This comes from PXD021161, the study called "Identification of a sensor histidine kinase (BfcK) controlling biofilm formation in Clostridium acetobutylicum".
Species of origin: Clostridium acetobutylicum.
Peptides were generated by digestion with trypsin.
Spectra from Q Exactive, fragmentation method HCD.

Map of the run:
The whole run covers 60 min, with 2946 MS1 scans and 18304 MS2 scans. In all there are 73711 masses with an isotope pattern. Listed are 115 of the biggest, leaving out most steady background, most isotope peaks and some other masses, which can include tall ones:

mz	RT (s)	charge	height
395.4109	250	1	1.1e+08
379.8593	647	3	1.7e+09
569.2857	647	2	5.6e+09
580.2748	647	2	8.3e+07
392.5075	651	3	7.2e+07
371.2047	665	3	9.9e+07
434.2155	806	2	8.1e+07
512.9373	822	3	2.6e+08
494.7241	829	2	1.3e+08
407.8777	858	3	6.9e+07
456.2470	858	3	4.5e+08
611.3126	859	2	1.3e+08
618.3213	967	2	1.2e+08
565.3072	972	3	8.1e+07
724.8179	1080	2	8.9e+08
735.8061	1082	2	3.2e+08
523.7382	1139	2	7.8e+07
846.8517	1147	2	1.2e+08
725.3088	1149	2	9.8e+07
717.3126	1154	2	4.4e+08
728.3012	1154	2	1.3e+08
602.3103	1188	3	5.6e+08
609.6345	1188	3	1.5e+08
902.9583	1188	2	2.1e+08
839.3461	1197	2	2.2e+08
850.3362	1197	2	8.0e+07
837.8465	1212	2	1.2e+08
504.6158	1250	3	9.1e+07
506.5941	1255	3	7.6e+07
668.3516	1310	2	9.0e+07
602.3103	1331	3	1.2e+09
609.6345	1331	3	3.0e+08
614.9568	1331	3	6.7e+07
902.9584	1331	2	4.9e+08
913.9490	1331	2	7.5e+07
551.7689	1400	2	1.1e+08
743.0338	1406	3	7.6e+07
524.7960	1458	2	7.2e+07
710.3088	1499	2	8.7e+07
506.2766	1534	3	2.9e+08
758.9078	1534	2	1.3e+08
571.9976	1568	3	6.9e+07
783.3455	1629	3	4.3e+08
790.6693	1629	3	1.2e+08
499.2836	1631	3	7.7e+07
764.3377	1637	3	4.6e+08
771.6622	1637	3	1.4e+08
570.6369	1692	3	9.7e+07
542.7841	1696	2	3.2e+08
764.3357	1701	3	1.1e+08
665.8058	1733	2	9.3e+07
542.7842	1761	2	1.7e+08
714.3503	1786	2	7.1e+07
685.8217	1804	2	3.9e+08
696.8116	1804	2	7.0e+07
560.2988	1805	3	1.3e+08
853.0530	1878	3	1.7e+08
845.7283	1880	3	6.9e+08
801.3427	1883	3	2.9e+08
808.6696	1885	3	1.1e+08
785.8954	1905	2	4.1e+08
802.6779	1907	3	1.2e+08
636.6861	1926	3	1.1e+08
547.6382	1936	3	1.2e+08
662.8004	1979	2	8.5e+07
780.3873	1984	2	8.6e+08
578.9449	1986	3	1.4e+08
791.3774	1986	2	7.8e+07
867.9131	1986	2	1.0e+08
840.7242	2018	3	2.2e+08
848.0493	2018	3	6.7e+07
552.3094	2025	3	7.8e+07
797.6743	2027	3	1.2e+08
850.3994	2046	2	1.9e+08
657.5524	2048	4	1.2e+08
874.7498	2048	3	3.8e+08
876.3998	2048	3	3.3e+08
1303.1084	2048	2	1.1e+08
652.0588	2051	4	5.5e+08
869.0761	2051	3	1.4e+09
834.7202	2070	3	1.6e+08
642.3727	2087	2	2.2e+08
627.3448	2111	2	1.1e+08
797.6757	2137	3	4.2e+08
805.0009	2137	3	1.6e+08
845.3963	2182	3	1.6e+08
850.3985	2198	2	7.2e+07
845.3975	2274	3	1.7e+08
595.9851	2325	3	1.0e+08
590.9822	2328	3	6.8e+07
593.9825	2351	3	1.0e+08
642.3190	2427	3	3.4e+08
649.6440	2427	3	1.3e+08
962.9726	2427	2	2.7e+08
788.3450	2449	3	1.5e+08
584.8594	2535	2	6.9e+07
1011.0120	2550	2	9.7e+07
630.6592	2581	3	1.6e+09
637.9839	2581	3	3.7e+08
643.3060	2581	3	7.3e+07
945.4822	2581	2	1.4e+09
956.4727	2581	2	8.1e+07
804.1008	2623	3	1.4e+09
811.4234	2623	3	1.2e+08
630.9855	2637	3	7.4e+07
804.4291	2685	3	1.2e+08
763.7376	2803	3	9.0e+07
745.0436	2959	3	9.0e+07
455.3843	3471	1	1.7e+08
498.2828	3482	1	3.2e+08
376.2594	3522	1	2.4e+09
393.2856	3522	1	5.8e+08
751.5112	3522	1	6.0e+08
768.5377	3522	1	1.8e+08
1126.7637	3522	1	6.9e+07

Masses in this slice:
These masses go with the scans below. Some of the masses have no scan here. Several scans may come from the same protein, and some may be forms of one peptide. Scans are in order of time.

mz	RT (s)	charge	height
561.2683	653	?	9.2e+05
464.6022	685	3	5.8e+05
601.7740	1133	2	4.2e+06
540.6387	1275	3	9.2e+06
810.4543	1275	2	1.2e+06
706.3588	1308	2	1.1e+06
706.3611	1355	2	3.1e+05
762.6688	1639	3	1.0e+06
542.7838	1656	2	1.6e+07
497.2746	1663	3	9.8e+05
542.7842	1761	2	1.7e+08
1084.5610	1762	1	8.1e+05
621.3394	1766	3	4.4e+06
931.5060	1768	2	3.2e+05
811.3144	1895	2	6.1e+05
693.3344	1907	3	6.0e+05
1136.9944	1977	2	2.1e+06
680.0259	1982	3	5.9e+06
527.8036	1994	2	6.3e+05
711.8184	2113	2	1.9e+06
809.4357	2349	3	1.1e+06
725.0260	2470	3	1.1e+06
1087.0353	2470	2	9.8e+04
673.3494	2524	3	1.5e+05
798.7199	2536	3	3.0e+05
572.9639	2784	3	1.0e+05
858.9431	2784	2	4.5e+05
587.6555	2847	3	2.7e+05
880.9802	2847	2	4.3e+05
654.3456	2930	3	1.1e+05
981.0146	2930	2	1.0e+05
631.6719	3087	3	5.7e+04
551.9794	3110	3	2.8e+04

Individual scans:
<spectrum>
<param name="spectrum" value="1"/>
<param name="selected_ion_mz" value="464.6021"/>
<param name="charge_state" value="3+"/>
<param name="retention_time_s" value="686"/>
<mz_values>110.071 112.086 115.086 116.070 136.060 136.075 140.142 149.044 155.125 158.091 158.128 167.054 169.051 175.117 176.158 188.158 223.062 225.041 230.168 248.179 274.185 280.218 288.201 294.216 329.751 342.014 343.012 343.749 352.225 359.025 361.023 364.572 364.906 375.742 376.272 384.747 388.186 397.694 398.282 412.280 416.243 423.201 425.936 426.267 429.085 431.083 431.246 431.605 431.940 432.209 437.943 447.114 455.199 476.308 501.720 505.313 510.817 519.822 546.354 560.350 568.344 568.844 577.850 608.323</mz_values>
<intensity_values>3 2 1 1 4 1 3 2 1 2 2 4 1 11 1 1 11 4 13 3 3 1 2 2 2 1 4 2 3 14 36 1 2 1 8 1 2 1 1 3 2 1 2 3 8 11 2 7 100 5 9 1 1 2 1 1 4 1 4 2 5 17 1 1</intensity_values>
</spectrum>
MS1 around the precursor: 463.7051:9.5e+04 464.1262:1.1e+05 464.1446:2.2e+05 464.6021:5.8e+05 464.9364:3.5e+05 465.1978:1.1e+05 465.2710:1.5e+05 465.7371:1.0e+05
Match: [+229.1629]-K[+229.1629]VHQS[+79.9663]VR [80%]
Source protein: Chemotaxis protein CheA (cheA, Q97GZ5), if the peptide is right
Peak labels:
110.071,H immonium
112.086,R-NH3 immonium
158.091,y1-NH3
175.117,y1
230.168,whole tag
274.185,y2
294.216,b1++
343.749,b2++
412.280,b3++
431.940,parent-H3PO4+++
476.308,b4++
510.817,b5-H3PO4++
560.350,b6-H3PO4++
608.323,y5-H3PO4

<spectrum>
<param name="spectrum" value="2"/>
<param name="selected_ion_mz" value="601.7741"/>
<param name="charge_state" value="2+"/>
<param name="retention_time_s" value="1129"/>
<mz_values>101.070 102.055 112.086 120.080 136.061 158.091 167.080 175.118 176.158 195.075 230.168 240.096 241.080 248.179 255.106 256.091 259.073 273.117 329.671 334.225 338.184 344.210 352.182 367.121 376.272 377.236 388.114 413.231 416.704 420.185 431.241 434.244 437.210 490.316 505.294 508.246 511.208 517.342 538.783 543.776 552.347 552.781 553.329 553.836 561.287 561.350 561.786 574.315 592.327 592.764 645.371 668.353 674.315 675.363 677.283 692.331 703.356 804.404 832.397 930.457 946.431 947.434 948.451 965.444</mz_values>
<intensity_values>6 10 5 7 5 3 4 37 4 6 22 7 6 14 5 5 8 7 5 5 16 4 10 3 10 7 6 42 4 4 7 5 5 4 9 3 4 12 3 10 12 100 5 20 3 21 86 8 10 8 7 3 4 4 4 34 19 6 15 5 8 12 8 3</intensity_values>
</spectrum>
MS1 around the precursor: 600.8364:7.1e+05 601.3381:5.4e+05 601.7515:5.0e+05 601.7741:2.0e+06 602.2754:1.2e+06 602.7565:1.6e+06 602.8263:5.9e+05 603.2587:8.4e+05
Match: [+229.1629]-GGS[+79.9663]PSAFDR [99%]
Source protein: ATP-dependent 6-phosphofructokinase (pfkA, O08308)
Peak labels:
112.086,R-NH3 immonium
120.080,F immonium
158.091,y1-NH3
175.118,y1
230.168,whole tag
273.117,y2-NH3
344.210,b2
413.231,b3-H3PO4
420.185,y3-NH3
437.210,y3
508.246,y4
511.208,b3
552.781,parent-H3PO4++
592.764,parent-H2O++
668.353,b6-H3PO4
674.315,y6-H2O
677.283,b5-H2O
692.331,y6

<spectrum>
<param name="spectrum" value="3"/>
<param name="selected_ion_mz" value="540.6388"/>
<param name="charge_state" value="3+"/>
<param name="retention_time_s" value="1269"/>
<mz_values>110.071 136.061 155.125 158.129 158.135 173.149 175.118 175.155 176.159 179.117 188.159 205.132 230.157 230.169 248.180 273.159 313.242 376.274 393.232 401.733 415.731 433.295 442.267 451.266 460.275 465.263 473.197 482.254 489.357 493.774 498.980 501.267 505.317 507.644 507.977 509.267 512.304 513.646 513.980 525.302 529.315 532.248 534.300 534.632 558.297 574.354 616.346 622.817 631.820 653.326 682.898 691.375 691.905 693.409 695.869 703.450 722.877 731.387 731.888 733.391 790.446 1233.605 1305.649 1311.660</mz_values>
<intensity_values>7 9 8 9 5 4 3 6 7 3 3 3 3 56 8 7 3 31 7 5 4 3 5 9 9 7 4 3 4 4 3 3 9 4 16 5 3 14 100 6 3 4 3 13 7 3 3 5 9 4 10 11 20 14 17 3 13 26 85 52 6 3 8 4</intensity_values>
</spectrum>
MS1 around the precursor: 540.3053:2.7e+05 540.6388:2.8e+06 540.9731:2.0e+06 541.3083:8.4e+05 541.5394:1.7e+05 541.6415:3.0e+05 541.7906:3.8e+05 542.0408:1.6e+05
Match: [+229.1629]-Y[+79.9663]K[+229.1629]VGEEK[+229.1629] [99%]
Source protein: Chemotaxis protein CheA (cheA, Q97GZ5)
Peak labels:
230.169,whole tag
376.274,y1
415.731,b2++
465.263,b3++
473.197,b1
493.774,b4++
505.317,y2
507.977,parent-H3PO4+++
534.632,parent-H2O+++
558.297,b5++
574.354,y6++
616.346,y3-H2O
622.817,b6++
691.375,y4
790.446,y5

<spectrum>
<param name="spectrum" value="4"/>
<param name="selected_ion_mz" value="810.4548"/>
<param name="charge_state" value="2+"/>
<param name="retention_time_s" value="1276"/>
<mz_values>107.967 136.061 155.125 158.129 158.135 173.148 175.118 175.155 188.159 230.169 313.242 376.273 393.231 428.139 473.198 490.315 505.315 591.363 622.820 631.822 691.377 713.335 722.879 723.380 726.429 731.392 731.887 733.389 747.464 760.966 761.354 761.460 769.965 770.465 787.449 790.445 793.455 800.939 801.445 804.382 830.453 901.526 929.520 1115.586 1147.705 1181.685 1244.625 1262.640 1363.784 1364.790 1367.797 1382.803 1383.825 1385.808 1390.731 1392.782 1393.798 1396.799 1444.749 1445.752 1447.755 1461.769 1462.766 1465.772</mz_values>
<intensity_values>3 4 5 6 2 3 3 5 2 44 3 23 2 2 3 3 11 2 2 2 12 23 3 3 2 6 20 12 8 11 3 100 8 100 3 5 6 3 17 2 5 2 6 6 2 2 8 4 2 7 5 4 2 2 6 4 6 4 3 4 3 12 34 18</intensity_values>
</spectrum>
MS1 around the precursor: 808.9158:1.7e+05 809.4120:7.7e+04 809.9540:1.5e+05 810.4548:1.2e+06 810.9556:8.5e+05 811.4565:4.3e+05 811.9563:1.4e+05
The same neutral mass as scan 3, at another charge and at about the same time. The peaks in common include scan 3's b1, b6++, y1, y2, y4 and y5.
Match: [+229.1629]-Y[+79.9663]K[+229.1629]VGEEK[+229.1629] [98%]
Source protein: Chemotaxis protein CheA (cheA, Q97GZ5)
Peak labels:
230.169,whole tag
376.273,y1
473.198,b1
505.315,y2
622.820,b6++
691.377,y4
761.460,parent-H3PO4++
790.445,y5
801.445,parent-H2O++
830.453,b2
901.526,a3
929.520,b3
1115.586,b5
1147.705,y6
1244.625,b6

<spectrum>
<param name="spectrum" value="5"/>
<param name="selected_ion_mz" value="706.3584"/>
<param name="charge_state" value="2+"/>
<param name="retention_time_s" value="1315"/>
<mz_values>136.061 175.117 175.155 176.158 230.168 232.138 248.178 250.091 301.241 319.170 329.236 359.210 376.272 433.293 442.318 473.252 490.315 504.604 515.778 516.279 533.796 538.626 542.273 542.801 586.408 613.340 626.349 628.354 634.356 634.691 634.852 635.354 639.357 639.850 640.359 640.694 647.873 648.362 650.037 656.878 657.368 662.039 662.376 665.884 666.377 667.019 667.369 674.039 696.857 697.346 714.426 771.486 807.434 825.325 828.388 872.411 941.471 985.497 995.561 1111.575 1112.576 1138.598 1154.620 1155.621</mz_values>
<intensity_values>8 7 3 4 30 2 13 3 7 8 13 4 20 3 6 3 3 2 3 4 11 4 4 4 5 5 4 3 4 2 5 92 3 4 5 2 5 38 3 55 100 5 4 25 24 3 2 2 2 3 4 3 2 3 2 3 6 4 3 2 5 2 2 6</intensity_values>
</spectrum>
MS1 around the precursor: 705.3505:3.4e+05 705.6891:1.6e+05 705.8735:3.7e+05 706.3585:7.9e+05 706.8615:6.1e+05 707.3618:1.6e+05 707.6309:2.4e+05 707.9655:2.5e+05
Match: [+229.1629]-VIGSAGPTT[+79.9663]SGR [50%]; [+229.1629]-VIGSAGPT[+79.9663]TSGR [40%]
The doubt is over which residue is modified.
Source protein: Fumarate hydratase, subunit B (C-terminal domain of FumA E.coli) class I (CA_C3090, Q97EM0)
Peak labels for the first candidate:
175.117,y1
230.168,whole tag
232.138,y2
301.241,a1
319.170,y3
329.236,b1
442.318,b2
657.368,parent-H3PO4++
697.346,parent-H2O++
714.426,b6
872.411,y10-H3PO4
985.497,y11-H3PO4
995.561,b9-H3PO4

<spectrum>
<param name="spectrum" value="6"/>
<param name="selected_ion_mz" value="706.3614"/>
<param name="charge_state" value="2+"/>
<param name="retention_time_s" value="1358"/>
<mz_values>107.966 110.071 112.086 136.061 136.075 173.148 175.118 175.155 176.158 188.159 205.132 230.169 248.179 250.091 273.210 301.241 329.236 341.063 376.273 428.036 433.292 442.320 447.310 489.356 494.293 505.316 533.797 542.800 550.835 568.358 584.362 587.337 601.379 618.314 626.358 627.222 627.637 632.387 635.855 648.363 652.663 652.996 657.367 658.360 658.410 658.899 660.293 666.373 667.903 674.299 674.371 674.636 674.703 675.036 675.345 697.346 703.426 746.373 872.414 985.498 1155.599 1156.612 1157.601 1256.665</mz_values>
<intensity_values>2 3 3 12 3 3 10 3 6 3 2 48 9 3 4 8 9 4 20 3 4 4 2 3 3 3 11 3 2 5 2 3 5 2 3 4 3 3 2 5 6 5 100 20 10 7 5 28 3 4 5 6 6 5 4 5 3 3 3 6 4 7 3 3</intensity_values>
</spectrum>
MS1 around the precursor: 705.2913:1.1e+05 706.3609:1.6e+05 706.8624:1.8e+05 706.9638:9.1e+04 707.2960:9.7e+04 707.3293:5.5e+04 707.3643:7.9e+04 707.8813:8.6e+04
Match: [+229.1629]-VIGS[+79.9663]AGPTTSGR [99%]
Source protein: Fumarate hydratase, subunit B (C-terminal domain of FumA E.coli) class I (CA_C3090, Q97EM0)
Peak labels:
112.086,R-NH3 immonium
175.118,y1
230.169,whole tag
301.241,a1
329.236,b1
442.320,b2
568.358,b4-H3PO4
618.314,y6
657.367,parent-H3PO4++
697.346,parent-H2O++
746.373,y8
872.414,y10-H3PO4
985.498,y11-H3PO4

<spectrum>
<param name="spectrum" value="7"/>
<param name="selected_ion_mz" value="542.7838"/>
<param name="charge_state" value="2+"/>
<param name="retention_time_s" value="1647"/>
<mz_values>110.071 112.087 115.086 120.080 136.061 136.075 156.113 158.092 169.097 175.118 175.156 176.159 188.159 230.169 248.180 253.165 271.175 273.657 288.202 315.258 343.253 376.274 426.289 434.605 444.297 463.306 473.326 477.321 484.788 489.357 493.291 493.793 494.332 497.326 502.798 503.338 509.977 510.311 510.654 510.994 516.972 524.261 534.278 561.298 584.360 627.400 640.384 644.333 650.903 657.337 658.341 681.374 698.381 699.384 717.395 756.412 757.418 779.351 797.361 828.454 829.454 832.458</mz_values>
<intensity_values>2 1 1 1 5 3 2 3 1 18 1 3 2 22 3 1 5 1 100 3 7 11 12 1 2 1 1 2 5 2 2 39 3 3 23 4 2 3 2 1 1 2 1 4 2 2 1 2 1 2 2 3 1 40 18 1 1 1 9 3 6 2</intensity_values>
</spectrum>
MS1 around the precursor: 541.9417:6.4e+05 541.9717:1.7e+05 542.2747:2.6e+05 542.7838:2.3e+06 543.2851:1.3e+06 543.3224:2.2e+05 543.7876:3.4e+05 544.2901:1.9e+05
Match: [+229.1629]-LT[+79.9663]ASDIR [98%]
Source protein: Electron transfer flavoprotein subunit alpha (etfA, P52039)
Peak labels:
112.087,R-NH3 immonium
158.092,y1-NH3
175.118,y1
230.169,whole tag
271.175,y2-NH3
288.202,y2
315.258,a1
343.253,b1
426.289,b2-H3PO4
493.793,parent-H3PO4++
497.326,b3-H3PO4
524.261,b2
561.298,y5
584.360,b4-H3PO4
644.333,y6-H3PO4
699.384,b5-H3PO4
779.351,b5-H2O
797.361,b5

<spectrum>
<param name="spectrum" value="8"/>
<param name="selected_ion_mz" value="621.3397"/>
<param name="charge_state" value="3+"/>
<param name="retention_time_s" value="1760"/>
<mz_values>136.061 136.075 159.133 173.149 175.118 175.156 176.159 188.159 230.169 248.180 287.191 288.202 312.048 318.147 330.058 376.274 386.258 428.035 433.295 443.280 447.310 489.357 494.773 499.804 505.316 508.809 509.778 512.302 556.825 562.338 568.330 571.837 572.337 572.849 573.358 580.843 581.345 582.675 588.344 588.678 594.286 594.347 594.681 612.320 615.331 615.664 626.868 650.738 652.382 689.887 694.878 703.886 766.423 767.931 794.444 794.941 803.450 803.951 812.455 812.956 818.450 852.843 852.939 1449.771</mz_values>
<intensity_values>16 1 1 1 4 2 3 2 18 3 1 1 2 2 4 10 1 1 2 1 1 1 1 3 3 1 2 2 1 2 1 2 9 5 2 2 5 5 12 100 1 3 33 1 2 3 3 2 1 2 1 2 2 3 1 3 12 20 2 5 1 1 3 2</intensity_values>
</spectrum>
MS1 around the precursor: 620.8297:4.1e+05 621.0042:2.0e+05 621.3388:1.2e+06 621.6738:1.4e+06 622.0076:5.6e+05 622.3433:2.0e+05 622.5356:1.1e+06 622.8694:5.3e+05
Match: [+229.1629]-GVGS[+79.9663]K[+229.1629]ENFEK[+229.1629] [99%]
Source protein: Electron transfer flavoprotein subunit alpha (etfA, P52039)
Peak labels:
230.169,whole tag
287.191,b1
376.274,y1
386.258,b2
443.280,b3
499.804,b6-H3PO4++
505.316,y2
512.302,b4-H3PO4
556.825,b7-H3PO4++
588.678,parent-H3PO4+++
615.331,parent-H2O+++
615.664,parent-NH3+++
626.868,y6++
652.382,y3
689.887,y8-H3PO4++
694.878,b9-H3PO4++
766.423,y4

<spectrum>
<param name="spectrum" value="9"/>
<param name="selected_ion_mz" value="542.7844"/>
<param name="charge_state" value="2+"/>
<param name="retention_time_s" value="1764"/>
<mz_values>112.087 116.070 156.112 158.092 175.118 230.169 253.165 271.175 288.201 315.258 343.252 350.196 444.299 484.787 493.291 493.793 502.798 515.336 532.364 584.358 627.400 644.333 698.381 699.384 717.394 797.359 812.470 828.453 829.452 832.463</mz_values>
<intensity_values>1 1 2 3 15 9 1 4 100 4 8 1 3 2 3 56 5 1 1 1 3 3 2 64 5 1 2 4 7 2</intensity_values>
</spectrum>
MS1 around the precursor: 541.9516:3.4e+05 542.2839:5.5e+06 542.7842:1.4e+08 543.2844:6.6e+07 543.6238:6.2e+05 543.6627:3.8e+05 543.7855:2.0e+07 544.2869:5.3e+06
The same precursor as scan 7, but 2 min later. A modification may sit on another residue here, which would move the fragments between the two sites. The peaks in common include that scan's b1, b5, y1 and y2.
Match: [+229.1629]-LTAS[+79.9663]DIR [95%]
Source protein: Electron transfer flavoprotein subunit alpha (etfA, P52039)
Peak labels:
112.087,R-NH3 immonium
158.092,y1-NH3
175.118,y1
230.169,whole tag
271.175,y2-NH3
288.201,y2
315.258,a1
343.252,b1
444.299,b2
493.793,parent-H3PO4++
515.336,b3
584.358,b4-H3PO4
644.333,y6-H3PO4
699.384,b5-H3PO4
797.359,b5
812.470,b6-H3PO4

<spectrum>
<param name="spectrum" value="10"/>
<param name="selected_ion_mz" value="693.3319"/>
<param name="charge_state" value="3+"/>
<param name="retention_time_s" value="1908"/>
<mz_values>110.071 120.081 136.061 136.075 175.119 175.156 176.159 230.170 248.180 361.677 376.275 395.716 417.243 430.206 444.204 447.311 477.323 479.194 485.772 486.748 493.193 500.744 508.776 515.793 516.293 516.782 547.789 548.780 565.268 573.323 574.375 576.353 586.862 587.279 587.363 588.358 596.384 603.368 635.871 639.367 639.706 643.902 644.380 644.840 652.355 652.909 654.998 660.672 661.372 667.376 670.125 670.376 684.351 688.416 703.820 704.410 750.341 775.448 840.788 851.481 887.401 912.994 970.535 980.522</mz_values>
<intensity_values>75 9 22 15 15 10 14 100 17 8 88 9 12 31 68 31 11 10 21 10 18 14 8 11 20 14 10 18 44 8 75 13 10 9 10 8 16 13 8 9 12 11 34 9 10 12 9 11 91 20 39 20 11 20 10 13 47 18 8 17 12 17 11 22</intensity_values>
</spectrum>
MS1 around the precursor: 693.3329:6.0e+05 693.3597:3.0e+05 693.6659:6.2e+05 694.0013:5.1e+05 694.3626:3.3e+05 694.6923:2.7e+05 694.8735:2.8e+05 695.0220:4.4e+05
Match: [+229.1629]-C[+57.0215]GAS[+79.9663]YHIEYNPTK[+229.1629] [99%]
Source protein: Adenylate kinase (adk, Q97EJ9)
Peak labels:
110.071,H immonium
136.075,Y immonium
230.170,whole tag
376.275,y1
417.243,y5-H2O++
444.204,b6-H3PO4++
477.323,y2
493.193,b6++
500.744,b7-H3PO4++
565.268,b8-H3PO4++
574.375,y3
587.279,b4-H3PO4
660.672,parent-H3PO4+++
688.416,y4
703.820,b10-H3PO4++
750.341,b5-H3PO4
851.481,y5
887.401,b6-H3PO4
980.522,y6

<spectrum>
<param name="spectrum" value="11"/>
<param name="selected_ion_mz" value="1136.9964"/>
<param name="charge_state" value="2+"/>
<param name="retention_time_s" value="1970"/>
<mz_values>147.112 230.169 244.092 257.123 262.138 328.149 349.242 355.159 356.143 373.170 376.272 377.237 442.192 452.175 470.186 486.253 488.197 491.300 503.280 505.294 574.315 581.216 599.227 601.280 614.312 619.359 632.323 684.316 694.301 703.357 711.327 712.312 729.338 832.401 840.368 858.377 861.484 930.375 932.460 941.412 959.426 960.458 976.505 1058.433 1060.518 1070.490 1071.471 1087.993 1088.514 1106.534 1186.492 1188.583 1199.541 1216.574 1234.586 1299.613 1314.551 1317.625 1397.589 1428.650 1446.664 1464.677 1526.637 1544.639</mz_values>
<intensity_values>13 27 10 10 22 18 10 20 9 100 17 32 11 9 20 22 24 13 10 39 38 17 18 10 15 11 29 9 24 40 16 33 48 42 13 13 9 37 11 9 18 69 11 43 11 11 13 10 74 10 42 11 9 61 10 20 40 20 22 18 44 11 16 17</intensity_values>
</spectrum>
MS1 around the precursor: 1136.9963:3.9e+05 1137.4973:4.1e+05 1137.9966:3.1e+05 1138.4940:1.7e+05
Match: no confident match

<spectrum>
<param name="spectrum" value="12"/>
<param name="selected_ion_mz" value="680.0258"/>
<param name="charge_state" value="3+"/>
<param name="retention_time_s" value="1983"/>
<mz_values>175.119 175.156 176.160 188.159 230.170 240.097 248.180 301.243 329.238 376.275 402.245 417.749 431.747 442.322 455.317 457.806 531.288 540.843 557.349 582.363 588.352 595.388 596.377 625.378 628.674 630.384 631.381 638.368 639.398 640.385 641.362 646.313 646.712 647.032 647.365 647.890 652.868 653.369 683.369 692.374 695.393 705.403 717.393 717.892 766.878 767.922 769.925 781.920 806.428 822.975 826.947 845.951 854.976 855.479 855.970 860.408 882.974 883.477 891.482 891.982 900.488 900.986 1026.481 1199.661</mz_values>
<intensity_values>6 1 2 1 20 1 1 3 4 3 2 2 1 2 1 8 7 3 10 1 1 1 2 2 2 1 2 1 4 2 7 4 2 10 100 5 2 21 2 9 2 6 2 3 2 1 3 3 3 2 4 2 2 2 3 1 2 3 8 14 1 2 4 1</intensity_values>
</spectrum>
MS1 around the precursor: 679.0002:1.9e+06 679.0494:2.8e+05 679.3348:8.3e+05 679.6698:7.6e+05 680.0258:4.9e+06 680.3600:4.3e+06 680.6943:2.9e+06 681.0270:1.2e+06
Match: [+229.1629]-VIDK[+229.1629]PS[+79.9663]VDDENIR [99%]
Source protein: Biotin carboxyl carrier protein of acetyl-CoA carboxylase (accB, Q97DA8)
Peak labels:
175.119,y1
230.170,whole tag
301.243,a1
329.238,b1
402.245,y3
442.322,b2
455.317,int. K[+229.1629]P
457.806,b4++
531.288,y4
540.843,b6-H3PO4++
557.349,b3
646.313,y5
647.365,parent-H3PO4+++
647.890,b8-H3PO4++
692.374,y10-H3PO4++
705.403,b9-H3PO4++
769.925,b10-H3PO4++
806.428,y12-H3PO4++
826.947,b11-H3PO4++
860.408,y7
1026.481,y9-H3PO4

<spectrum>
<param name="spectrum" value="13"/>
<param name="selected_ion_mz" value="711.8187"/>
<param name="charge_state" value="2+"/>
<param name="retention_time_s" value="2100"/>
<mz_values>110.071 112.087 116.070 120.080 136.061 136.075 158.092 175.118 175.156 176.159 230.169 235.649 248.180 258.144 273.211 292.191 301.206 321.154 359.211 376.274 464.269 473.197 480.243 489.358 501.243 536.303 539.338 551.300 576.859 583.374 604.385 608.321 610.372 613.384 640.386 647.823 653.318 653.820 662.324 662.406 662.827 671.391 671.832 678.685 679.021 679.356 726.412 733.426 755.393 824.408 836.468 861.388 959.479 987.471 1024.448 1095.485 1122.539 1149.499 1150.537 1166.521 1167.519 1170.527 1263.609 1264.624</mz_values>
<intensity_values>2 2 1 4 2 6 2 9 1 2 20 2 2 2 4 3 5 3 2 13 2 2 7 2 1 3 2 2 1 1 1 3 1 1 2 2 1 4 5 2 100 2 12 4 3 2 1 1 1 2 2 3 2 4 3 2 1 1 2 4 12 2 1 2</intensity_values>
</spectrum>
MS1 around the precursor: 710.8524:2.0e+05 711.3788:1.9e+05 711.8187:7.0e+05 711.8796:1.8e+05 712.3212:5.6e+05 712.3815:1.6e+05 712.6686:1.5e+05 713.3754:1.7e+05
Match: [+229.1629]-AYSGFS[+79.9663]YYR [99%]
Source protein: Spore coat associated protein JA (CotJA) (CA_C1236, Q97JN7)
Peak labels:
112.087,R-NH3 immonium
120.080,F immonium
136.075,Y immonium
158.092,y1-NH3
175.118,y1
230.169,whole tag
273.211,a1
301.206,b1
321.154,y2-NH3
464.269,b2
501.243,y3
551.300,b3
608.321,b4
662.827,parent-H3PO4++
755.393,b5
824.408,b6-H3PO4
861.388,y7-H3PO4
987.471,b7-H3PO4
1024.448,y8-H3PO4
1150.537,b8-H3PO4

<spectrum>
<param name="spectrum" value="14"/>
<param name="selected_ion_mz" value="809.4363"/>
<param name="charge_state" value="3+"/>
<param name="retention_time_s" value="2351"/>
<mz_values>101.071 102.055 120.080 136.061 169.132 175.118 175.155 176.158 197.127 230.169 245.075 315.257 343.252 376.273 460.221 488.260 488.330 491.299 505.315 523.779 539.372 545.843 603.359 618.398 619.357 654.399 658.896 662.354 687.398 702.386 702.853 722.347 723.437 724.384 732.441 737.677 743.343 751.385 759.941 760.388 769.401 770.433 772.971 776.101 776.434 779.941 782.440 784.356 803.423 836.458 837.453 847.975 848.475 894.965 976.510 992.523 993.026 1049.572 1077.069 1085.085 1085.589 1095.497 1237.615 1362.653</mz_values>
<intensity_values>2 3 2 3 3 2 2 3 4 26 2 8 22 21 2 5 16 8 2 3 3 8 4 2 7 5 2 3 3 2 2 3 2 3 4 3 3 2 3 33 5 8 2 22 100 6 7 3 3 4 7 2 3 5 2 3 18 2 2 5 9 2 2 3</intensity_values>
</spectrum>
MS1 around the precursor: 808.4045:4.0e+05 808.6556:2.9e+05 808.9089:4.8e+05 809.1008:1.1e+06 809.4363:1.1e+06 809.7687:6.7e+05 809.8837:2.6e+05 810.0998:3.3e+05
Match: [+229.1629]-LPVN[+0.9840]DANVS[+79.9663]DDK[+229.1629]IEK[+229.1629] isolated at M+1 [90%]
Source protein: Electron transfer flavoprotein subunit alpha (etfA, P52039)
Peak labels:
102.055,E immonium
169.132,int. PV-CO
197.127,int. PV
230.169,whole tag
315.257,a1
343.252,b1
376.273,y1
488.330,y4++
505.315,y2
539.372,b3
545.843,y5++
603.359,y6++
618.398,y3
654.399,b4
687.398,y8-H3PO4++
776.434,parent-H3PO4+++
779.941,y10-H3PO4++
803.423,parent-NH3+++
837.453,y11-H3PO4++
894.965,y12-H3PO4++
976.510,b14-H3PO4++
993.026,y14-H3PO4++
1237.615,b10-H3PO4

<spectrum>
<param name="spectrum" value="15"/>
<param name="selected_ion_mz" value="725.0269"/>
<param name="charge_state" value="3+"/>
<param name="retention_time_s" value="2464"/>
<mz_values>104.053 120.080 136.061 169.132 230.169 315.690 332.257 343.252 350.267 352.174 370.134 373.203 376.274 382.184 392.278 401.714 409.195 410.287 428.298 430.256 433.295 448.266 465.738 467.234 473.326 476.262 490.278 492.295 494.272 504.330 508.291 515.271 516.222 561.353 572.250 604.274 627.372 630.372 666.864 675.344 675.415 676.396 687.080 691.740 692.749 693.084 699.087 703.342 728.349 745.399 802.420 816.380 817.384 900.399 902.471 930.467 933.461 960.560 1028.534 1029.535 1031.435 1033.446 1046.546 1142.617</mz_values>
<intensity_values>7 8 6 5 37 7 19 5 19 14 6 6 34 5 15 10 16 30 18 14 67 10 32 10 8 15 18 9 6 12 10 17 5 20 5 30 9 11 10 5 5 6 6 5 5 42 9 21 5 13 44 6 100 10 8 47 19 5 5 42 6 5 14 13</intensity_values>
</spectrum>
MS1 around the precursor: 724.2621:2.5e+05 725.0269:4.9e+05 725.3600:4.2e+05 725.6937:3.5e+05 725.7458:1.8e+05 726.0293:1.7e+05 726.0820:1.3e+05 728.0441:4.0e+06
Match: [+229.1629]-DGSDVNIVIMGDS[+79.9663]GAGK[+229.1629] [99%]
Source protein: Predicted P-loop kinase or ATPase distantly related to phosphoenolpyruvate carboxykinase (CA_C0975, Q97KE4)
Peak labels:
104.053,M immonium
230.169,whole tag
315.690,y5-H3PO4++
373.203,y6-H3PO4++
376.274,y1
401.714,y7-H3PO4++
433.295,y2
467.234,y8-H3PO4++
504.330,y3
516.222,y8++
561.353,y4
604.274,b4
630.372,y5-H3PO4
675.344,a5
703.342,b5
728.349,y5
745.399,y6-H3PO4
802.420,y7-H3PO4
817.384,b6
900.399,y7
902.471,a7
930.467,b7
933.461,y8-H3PO4
1029.535,b8
1031.435,y8
1046.546,y9-H3PO4
1142.617,b9

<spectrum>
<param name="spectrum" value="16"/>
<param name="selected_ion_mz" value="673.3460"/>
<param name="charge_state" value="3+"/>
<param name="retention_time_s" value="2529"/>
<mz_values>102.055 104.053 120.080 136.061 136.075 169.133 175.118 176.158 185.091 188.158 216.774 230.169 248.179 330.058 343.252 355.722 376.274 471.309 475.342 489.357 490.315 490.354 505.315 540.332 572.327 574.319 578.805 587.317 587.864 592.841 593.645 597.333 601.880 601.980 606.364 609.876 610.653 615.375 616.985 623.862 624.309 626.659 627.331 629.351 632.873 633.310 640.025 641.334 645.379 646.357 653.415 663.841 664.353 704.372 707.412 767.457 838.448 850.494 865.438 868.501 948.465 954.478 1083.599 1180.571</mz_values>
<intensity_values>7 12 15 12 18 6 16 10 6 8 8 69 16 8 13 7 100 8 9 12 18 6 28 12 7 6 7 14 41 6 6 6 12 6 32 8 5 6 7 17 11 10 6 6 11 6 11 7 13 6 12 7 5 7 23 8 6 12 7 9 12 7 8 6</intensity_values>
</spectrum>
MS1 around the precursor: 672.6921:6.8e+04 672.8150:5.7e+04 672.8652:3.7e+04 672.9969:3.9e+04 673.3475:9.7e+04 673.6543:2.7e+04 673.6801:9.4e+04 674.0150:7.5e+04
Match: [+229.1629]-IQS[+79.9663]LGGTVDMTTEK[+229.1629] [99%]
Source protein: Chemotaxis protein CheA (cheA, Q97GZ5)
Peak labels:
102.055,E immonium
104.053,M immonium
230.169,whole tag
343.252,b1
376.274,y1
471.309,b2
505.315,y2
540.332,b3-H3PO4
606.364,y3
653.415,b4-H3PO4
707.412,y4
767.457,b6-H3PO4
838.448,y5
865.438,b6
868.501,b7-H3PO4
948.465,b7-H2O
1180.571,b9

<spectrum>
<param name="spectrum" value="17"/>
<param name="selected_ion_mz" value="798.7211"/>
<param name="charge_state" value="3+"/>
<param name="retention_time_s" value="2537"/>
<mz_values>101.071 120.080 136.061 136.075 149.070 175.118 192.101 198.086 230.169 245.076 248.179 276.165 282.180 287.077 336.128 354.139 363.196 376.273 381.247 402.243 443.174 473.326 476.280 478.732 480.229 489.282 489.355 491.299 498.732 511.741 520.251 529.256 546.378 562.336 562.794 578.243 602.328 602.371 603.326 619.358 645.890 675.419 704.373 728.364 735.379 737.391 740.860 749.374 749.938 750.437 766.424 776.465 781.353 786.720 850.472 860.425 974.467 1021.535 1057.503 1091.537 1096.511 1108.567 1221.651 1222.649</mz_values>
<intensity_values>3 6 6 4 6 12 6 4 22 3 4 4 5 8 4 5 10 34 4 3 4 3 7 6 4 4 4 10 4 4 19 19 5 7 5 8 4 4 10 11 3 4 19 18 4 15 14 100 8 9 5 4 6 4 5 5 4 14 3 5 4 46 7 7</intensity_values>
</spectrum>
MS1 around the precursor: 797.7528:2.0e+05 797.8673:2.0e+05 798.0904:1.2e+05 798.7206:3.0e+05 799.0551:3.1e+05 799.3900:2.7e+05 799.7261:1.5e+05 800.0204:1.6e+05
Match: [+229.1629]-TASNTSS[+79.9663]NTISGNINFLSTR [45%]; [+229.1629]-TASNTS[+79.9663]SNTISGNINFLSTR [45%]
The doubt is over which residue is modified.
Source protein: Uncharacterized protein (CA_C2446, Q97GC2)
Peak labels for the first candidate:
120.080,F immonium
175.118,y1
230.169,whole tag
276.165,y2
363.196,y3
476.280,y4
489.282,b3
602.328,y11-H2O++
603.326,b4
704.373,b5
737.391,y6
850.472,y7
860.425,b7-H3PO4
974.467,b8-H3PO4
1021.535,y9
1091.537,y10-NH3
1108.567,y10
1221.651,y11
1222.649,y11 13C

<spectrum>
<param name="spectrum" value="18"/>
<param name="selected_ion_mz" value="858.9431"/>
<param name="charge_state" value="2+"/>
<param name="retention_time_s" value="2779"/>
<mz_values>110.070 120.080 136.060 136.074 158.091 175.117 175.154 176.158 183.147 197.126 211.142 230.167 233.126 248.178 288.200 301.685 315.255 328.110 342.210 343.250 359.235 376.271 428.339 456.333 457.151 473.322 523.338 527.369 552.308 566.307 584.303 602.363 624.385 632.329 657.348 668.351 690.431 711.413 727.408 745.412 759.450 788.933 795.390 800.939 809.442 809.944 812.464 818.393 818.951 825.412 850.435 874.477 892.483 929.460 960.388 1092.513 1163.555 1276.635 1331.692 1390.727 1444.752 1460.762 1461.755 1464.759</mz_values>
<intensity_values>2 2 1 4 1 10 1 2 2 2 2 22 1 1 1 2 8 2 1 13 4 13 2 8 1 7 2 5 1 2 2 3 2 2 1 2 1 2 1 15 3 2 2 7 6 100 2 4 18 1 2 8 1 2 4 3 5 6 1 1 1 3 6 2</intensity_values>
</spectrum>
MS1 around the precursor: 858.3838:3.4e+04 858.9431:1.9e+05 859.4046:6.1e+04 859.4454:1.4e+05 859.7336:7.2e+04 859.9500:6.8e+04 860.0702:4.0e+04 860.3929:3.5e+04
Match: [+229.1629]-IIAYS[+79.9663]DLGSEAIR [99%]
Source protein: Fumarate hydratase, subunit B (C-terminal domain of FumA E.coli) class I (CA_C3090, Q97EM0)
Peak labels:
136.074,Y immonium
158.091,y1-NH3
175.117,y1
230.167,whole tag
288.200,y2
315.255,a1
342.210,y3-NH3
343.250,b1
359.235,y3
428.339,a2
456.333,b2
527.369,b3
632.329,y6
690.431,b4
727.408,y7-H2O
745.412,y7
759.450,b5-H3PO4
809.944,parent-H3PO4++
874.477,b6-H3PO4
929.460,y9-H3PO4
1092.513,y10-H3PO4
1163.555,y11-H3PO4
1276.635,y12-H3PO4
1331.692,b11-H3PO4

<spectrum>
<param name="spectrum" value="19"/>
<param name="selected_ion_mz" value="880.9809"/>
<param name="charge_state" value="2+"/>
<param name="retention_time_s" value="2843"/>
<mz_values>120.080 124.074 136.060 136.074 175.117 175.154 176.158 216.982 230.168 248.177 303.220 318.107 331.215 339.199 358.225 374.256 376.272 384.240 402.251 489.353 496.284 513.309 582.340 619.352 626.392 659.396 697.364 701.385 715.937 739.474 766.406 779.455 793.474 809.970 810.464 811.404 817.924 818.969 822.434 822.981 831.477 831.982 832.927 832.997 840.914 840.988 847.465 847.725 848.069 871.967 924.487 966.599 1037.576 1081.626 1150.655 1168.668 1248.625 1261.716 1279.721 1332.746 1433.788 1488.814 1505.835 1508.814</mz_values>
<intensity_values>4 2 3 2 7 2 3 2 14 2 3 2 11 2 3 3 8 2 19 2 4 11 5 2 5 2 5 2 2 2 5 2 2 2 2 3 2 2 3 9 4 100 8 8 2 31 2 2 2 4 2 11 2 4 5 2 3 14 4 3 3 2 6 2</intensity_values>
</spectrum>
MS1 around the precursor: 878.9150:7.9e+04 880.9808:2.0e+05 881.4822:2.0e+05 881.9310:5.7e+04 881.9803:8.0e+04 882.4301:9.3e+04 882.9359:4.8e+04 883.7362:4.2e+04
Match: [+229.1629]-TAPT[+79.9663]DNLILPGIAR [99%]
Source protein: D-amino acid aminotransferase (CA_C0792, Q97KX4)
Peak labels:
175.117,y1
230.168,whole tag
303.220,a1
331.215,b1
339.199,int. PGIA
374.256,a2
384.240,b2-H2O
402.251,b2
496.284,y5-NH3
513.309,y5
582.340,b4-H3PO4
626.392,y6
697.364,b5-H3PO4
739.474,y7
811.404,b6-H3PO4
831.982,parent-H3PO4++
871.967,parent-H2O++
924.487,b7-H3PO4
966.599,y9
1037.576,b8-H3PO4
1081.626,y10
1150.655,b9-H3PO4
1248.625,b9
1261.716,y12-H3PO4
1332.746,y13-H3PO4

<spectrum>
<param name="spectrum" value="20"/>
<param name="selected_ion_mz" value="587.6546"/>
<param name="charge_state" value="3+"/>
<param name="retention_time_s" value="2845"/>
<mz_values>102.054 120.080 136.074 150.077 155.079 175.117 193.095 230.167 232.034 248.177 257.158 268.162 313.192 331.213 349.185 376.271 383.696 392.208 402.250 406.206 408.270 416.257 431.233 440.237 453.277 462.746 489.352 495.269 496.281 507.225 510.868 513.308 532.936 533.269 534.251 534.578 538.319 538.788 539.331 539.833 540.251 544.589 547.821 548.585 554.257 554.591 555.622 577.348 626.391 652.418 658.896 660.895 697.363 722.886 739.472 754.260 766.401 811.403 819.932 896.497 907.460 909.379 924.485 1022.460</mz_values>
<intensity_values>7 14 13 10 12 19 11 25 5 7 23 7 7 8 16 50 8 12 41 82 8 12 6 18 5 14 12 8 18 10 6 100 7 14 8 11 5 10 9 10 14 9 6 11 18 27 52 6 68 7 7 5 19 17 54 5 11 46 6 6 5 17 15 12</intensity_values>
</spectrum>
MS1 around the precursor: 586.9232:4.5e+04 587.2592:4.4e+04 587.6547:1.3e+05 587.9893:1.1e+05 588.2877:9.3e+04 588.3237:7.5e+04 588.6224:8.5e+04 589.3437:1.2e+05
Same neutral mass as scan 19, at another charge and at about the same time. Recurring here: scan 19's b1, b2, y1, y5, y6 and y7.
Match: [+229.1629]-TAPT[+79.9663]DNLILPGIAR [99%]
Source protein: D-amino acid aminotransferase (CA_C0792, Q97KX4)
Peak labels:
155.079,int. PG
175.117,y1
230.167,whole tag
257.158,y5++
268.162,int. LPG
331.213,b1
402.250,b2
416.257,y4
496.281,y5-NH3
513.308,y5
626.391,y6
697.363,b5-H3PO4
739.472,y7
811.403,b6-H3PO4
909.379,b6
924.485,b7-H3PO4
1022.460,b7

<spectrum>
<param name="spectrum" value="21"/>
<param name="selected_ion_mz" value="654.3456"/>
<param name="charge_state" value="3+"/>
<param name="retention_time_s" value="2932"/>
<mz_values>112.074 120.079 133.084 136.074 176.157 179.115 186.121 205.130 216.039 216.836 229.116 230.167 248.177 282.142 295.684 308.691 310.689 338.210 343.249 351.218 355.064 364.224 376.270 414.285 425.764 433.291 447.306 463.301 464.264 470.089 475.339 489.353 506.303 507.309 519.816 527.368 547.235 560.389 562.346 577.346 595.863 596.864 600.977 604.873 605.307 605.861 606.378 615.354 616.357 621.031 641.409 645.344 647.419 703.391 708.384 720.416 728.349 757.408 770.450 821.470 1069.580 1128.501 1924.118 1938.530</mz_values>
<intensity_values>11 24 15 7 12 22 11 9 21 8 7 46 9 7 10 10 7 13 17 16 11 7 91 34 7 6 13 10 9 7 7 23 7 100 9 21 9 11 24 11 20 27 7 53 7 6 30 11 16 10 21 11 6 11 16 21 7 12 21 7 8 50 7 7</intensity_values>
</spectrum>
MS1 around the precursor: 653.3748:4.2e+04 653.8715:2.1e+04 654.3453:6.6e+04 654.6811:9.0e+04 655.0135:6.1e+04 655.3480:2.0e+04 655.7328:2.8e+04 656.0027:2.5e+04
Match: [+229.1629]-IALNEY[+79.9663]DLNVMK[+229.1629] [99%]
Source protein: Chemotaxis protein CheA (cheA, Q97GZ5)
Peak labels:
136.074,Y immonium
216.039,Y(ph) immonium
230.167,whole tag
343.249,b1
376.270,y1
414.285,b2
507.309,y2
527.368,b3
606.378,y3
641.409,b4
703.391,y4-NH3
720.416,y4
770.450,b5
1128.501,b7

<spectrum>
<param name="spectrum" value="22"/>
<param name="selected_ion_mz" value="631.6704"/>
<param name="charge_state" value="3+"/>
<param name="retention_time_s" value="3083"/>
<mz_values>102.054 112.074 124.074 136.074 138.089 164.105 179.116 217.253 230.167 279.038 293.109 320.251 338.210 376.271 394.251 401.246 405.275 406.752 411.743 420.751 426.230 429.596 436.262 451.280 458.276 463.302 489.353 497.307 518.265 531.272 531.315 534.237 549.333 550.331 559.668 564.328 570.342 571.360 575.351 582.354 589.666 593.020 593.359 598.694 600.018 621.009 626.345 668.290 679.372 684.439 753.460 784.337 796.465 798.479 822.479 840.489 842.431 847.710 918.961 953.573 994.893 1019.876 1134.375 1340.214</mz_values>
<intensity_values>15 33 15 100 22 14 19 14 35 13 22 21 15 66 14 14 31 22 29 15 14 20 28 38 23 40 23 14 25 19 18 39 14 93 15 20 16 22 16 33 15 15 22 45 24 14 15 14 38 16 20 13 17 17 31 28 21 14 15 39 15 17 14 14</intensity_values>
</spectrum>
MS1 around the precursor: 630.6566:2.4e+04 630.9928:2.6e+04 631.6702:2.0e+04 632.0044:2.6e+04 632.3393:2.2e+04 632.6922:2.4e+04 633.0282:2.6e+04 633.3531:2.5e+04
Match: [+229.1629]-DILLS[+79.9663]SLYESSK[+229.1629] [70%]; [+229.1629]-DILLSS[+79.9663]LYESSK[+229.1629] [25%]
The doubt is over which residue is modified.
Source protein: Transcriptional regulator, AcrR family (CA_C0019, Q97N19)
Peak labels for the first candidate:
102.054,E immonium
136.074,Y immonium
230.167,whole tag
376.271,y1
458.276,b2
463.302,y2
550.331,y3
571.360,b3
679.372,y4
684.439,b4
753.460,b5-H3PO4
840.489,b6-H3PO4
842.431,y5
953.573,b7-H3PO4

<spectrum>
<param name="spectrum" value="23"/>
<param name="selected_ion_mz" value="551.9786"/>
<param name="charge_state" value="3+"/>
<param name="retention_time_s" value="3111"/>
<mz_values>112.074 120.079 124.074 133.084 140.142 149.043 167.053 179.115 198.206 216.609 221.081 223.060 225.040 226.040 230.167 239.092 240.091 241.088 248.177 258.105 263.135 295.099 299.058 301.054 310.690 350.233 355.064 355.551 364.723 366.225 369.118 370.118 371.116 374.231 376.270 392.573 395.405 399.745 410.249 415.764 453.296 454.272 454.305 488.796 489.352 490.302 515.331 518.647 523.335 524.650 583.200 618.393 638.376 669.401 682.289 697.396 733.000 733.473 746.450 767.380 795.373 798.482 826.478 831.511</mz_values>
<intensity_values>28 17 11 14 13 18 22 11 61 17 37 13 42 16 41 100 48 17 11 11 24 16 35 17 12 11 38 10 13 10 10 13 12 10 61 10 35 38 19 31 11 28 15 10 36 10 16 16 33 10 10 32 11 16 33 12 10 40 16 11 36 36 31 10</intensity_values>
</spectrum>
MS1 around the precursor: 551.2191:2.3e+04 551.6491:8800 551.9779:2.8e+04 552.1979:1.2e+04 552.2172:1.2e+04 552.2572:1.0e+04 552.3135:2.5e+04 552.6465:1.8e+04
Match: [+229.1629]-S[+79.9663]VDAIIQEIK[+229.1629] [75%]
Source protein: Predicted Fe-S oxidoreductase (CA_C2010, Q97HK1), if the peptide is right
Peak labels:
230.167,whole tag
364.723,y4-H2O++
376.270,y1
489.352,y2
618.393,y3
682.289,b4
697.396,b5-H3PO4
746.450,y4
767.380,a5
795.373,b5

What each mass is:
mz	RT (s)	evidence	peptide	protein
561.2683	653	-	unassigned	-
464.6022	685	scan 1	[+229.1629]-K[+229.1629]VHQS[+79.9663]VR (uncertain)	cheA, if the peptide is right
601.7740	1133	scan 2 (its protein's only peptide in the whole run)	[+229.1629]-GGS[+79.9663]PSAFDR	pfkA (rests on one peptide)
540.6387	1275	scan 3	[+229.1629]-Y[+79.9663]K[+229.1629]VGEEK[+229.1629]	cheA
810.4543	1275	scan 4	[+229.1629]-Y[+79.9663]K[+229.1629]VGEEK[+229.1629]	cheA
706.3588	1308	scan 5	[+229.1629]-VIGSAGPTT[+79.9663]SGR (site uncertain)	Fumarate hydratase, subunit B (C-terminal domain of FumA E.coli) class I (Q97EM0)
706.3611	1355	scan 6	[+229.1629]-VIGS[+79.9663]AGPTTSGR	Fumarate hydratase, subunit B (C-terminal domain of FumA E.coli) class I (Q97EM0)
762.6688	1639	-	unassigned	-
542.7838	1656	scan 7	[+229.1629]-LT[+79.9663]ASDIR	etfA
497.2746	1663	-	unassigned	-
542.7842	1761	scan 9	[+229.1629]-LTAS[+79.9663]DIR	etfA
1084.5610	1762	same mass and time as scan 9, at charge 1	[+229.1629]-LTAS[+79.9663]DIR	etfA
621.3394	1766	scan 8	[+229.1629]-GVGS[+79.9663]K[+229.1629]ENFEK[+229.1629]	etfA
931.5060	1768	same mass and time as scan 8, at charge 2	[+229.1629]-GVGS[+79.9663]K[+229.1629]ENFEK[+229.1629]	etfA
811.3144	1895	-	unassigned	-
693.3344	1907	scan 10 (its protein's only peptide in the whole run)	[+229.1629]-C[+57.0215]GAS[+79.9663]YHIEYNPTK[+229.1629]	adk (rests on one peptide)
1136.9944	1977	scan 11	unassigned	-
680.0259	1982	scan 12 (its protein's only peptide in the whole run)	[+229.1629]-VIDK[+229.1629]PS[+79.9663]VDDENIR	accB (rests on one peptide)
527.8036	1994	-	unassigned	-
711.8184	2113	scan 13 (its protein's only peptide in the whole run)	[+229.1629]-AYSGFS[+79.9663]YYR	Spore coat associated protein JA (CotJA) (Q97JN7) (rests on one peptide)
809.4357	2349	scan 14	[+229.1629]-LPVN[+0.9840]DANVS[+79.9663]DDK[+229.1629]IEK[+229.1629] isolated at M+1	etfA
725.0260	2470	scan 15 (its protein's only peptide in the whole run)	[+229.1629]-DGSDVNIVIMGDS[+79.9663]GAGK[+229.1629]	Predicted P-loop kinase or ATPase distantly related to phosphoenolpyruvate carboxykinase (Q97KE4) (rests on one peptide)
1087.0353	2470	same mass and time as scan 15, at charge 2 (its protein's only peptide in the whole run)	[+229.1629]-DGSDVNIVIMGDS[+79.9663]GAGK[+229.1629]	Predicted P-loop kinase or ATPase distantly related to phosphoenolpyruvate carboxykinase (Q97KE4) (rests on one peptide)
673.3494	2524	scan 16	[+229.1629]-IQS[+79.9663]LGGTVDMTTEK[+229.1629]	cheA
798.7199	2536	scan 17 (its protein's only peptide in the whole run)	[+229.1629]-TASNTSS[+79.9663]NTISGNINFLSTR (site uncertain)	Uncharacterized protein (Q97GC2) (rests on one peptide)
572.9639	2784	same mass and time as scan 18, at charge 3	[+229.1629]-IIAYS[+79.9663]DLGSEAIR	Fumarate hydratase, subunit B (C-terminal domain of FumA E.coli) class I (Q97EM0)
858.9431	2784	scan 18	[+229.1629]-IIAYS[+79.9663]DLGSEAIR	Fumarate hydratase, subunit B (C-terminal domain of FumA E.coli) class I (Q97EM0)
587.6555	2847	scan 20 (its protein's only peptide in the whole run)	[+229.1629]-TAPT[+79.9663]DNLILPGIAR	D-amino acid aminotransferase (Q97KX4) (rests on one peptide)
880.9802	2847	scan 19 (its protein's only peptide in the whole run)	[+229.1629]-TAPT[+79.9663]DNLILPGIAR	D-amino acid aminotransferase (Q97KX4) (rests on one peptide)
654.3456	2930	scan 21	[+229.1629]-IALNEY[+79.9663]DLNVMK[+229.1629]	cheA
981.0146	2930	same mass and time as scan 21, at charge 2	[+229.1629]-IALNEY[+79.9663]DLNVMK[+229.1629]	cheA
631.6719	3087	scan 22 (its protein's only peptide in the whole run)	[+229.1629]-DILLS[+79.9663]SLYESSK[+229.1629] (site uncertain)	Transcriptional regulator, AcrR family (Q97N19) (rests on one peptide)
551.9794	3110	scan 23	[+229.1629]-S[+79.9663]VDAIIQEIK[+229.1629] (uncertain)	Predicted Fe-S oxidoreductase (Q97HK1), if the peptide is right

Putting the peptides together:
- Scans 3, 4, 16 and 21: 3 peptides of Chemotaxis protein CheA (cheA, Q97GZ5). These scans cover residues 160-171, 270-276 and 537-550 of its 693 residues. Scan 1 may belong here too.
- Scans 5, 6 and 18: 2 peptides of Fumarate hydratase, subunit B (C-terminal domain of FumA E.coli) class I (CA_C3090, Q97EM0). These scans cover residues 72-83 and 140-152 of its 187 residues.
- Scans 7, 8, 9 and 14: 3 peptides of Electron transfer flavoprotein subunit alpha (etfA, P52039). These scans cover residues 172-186, 191-197 and 225-234 of its 336 residues.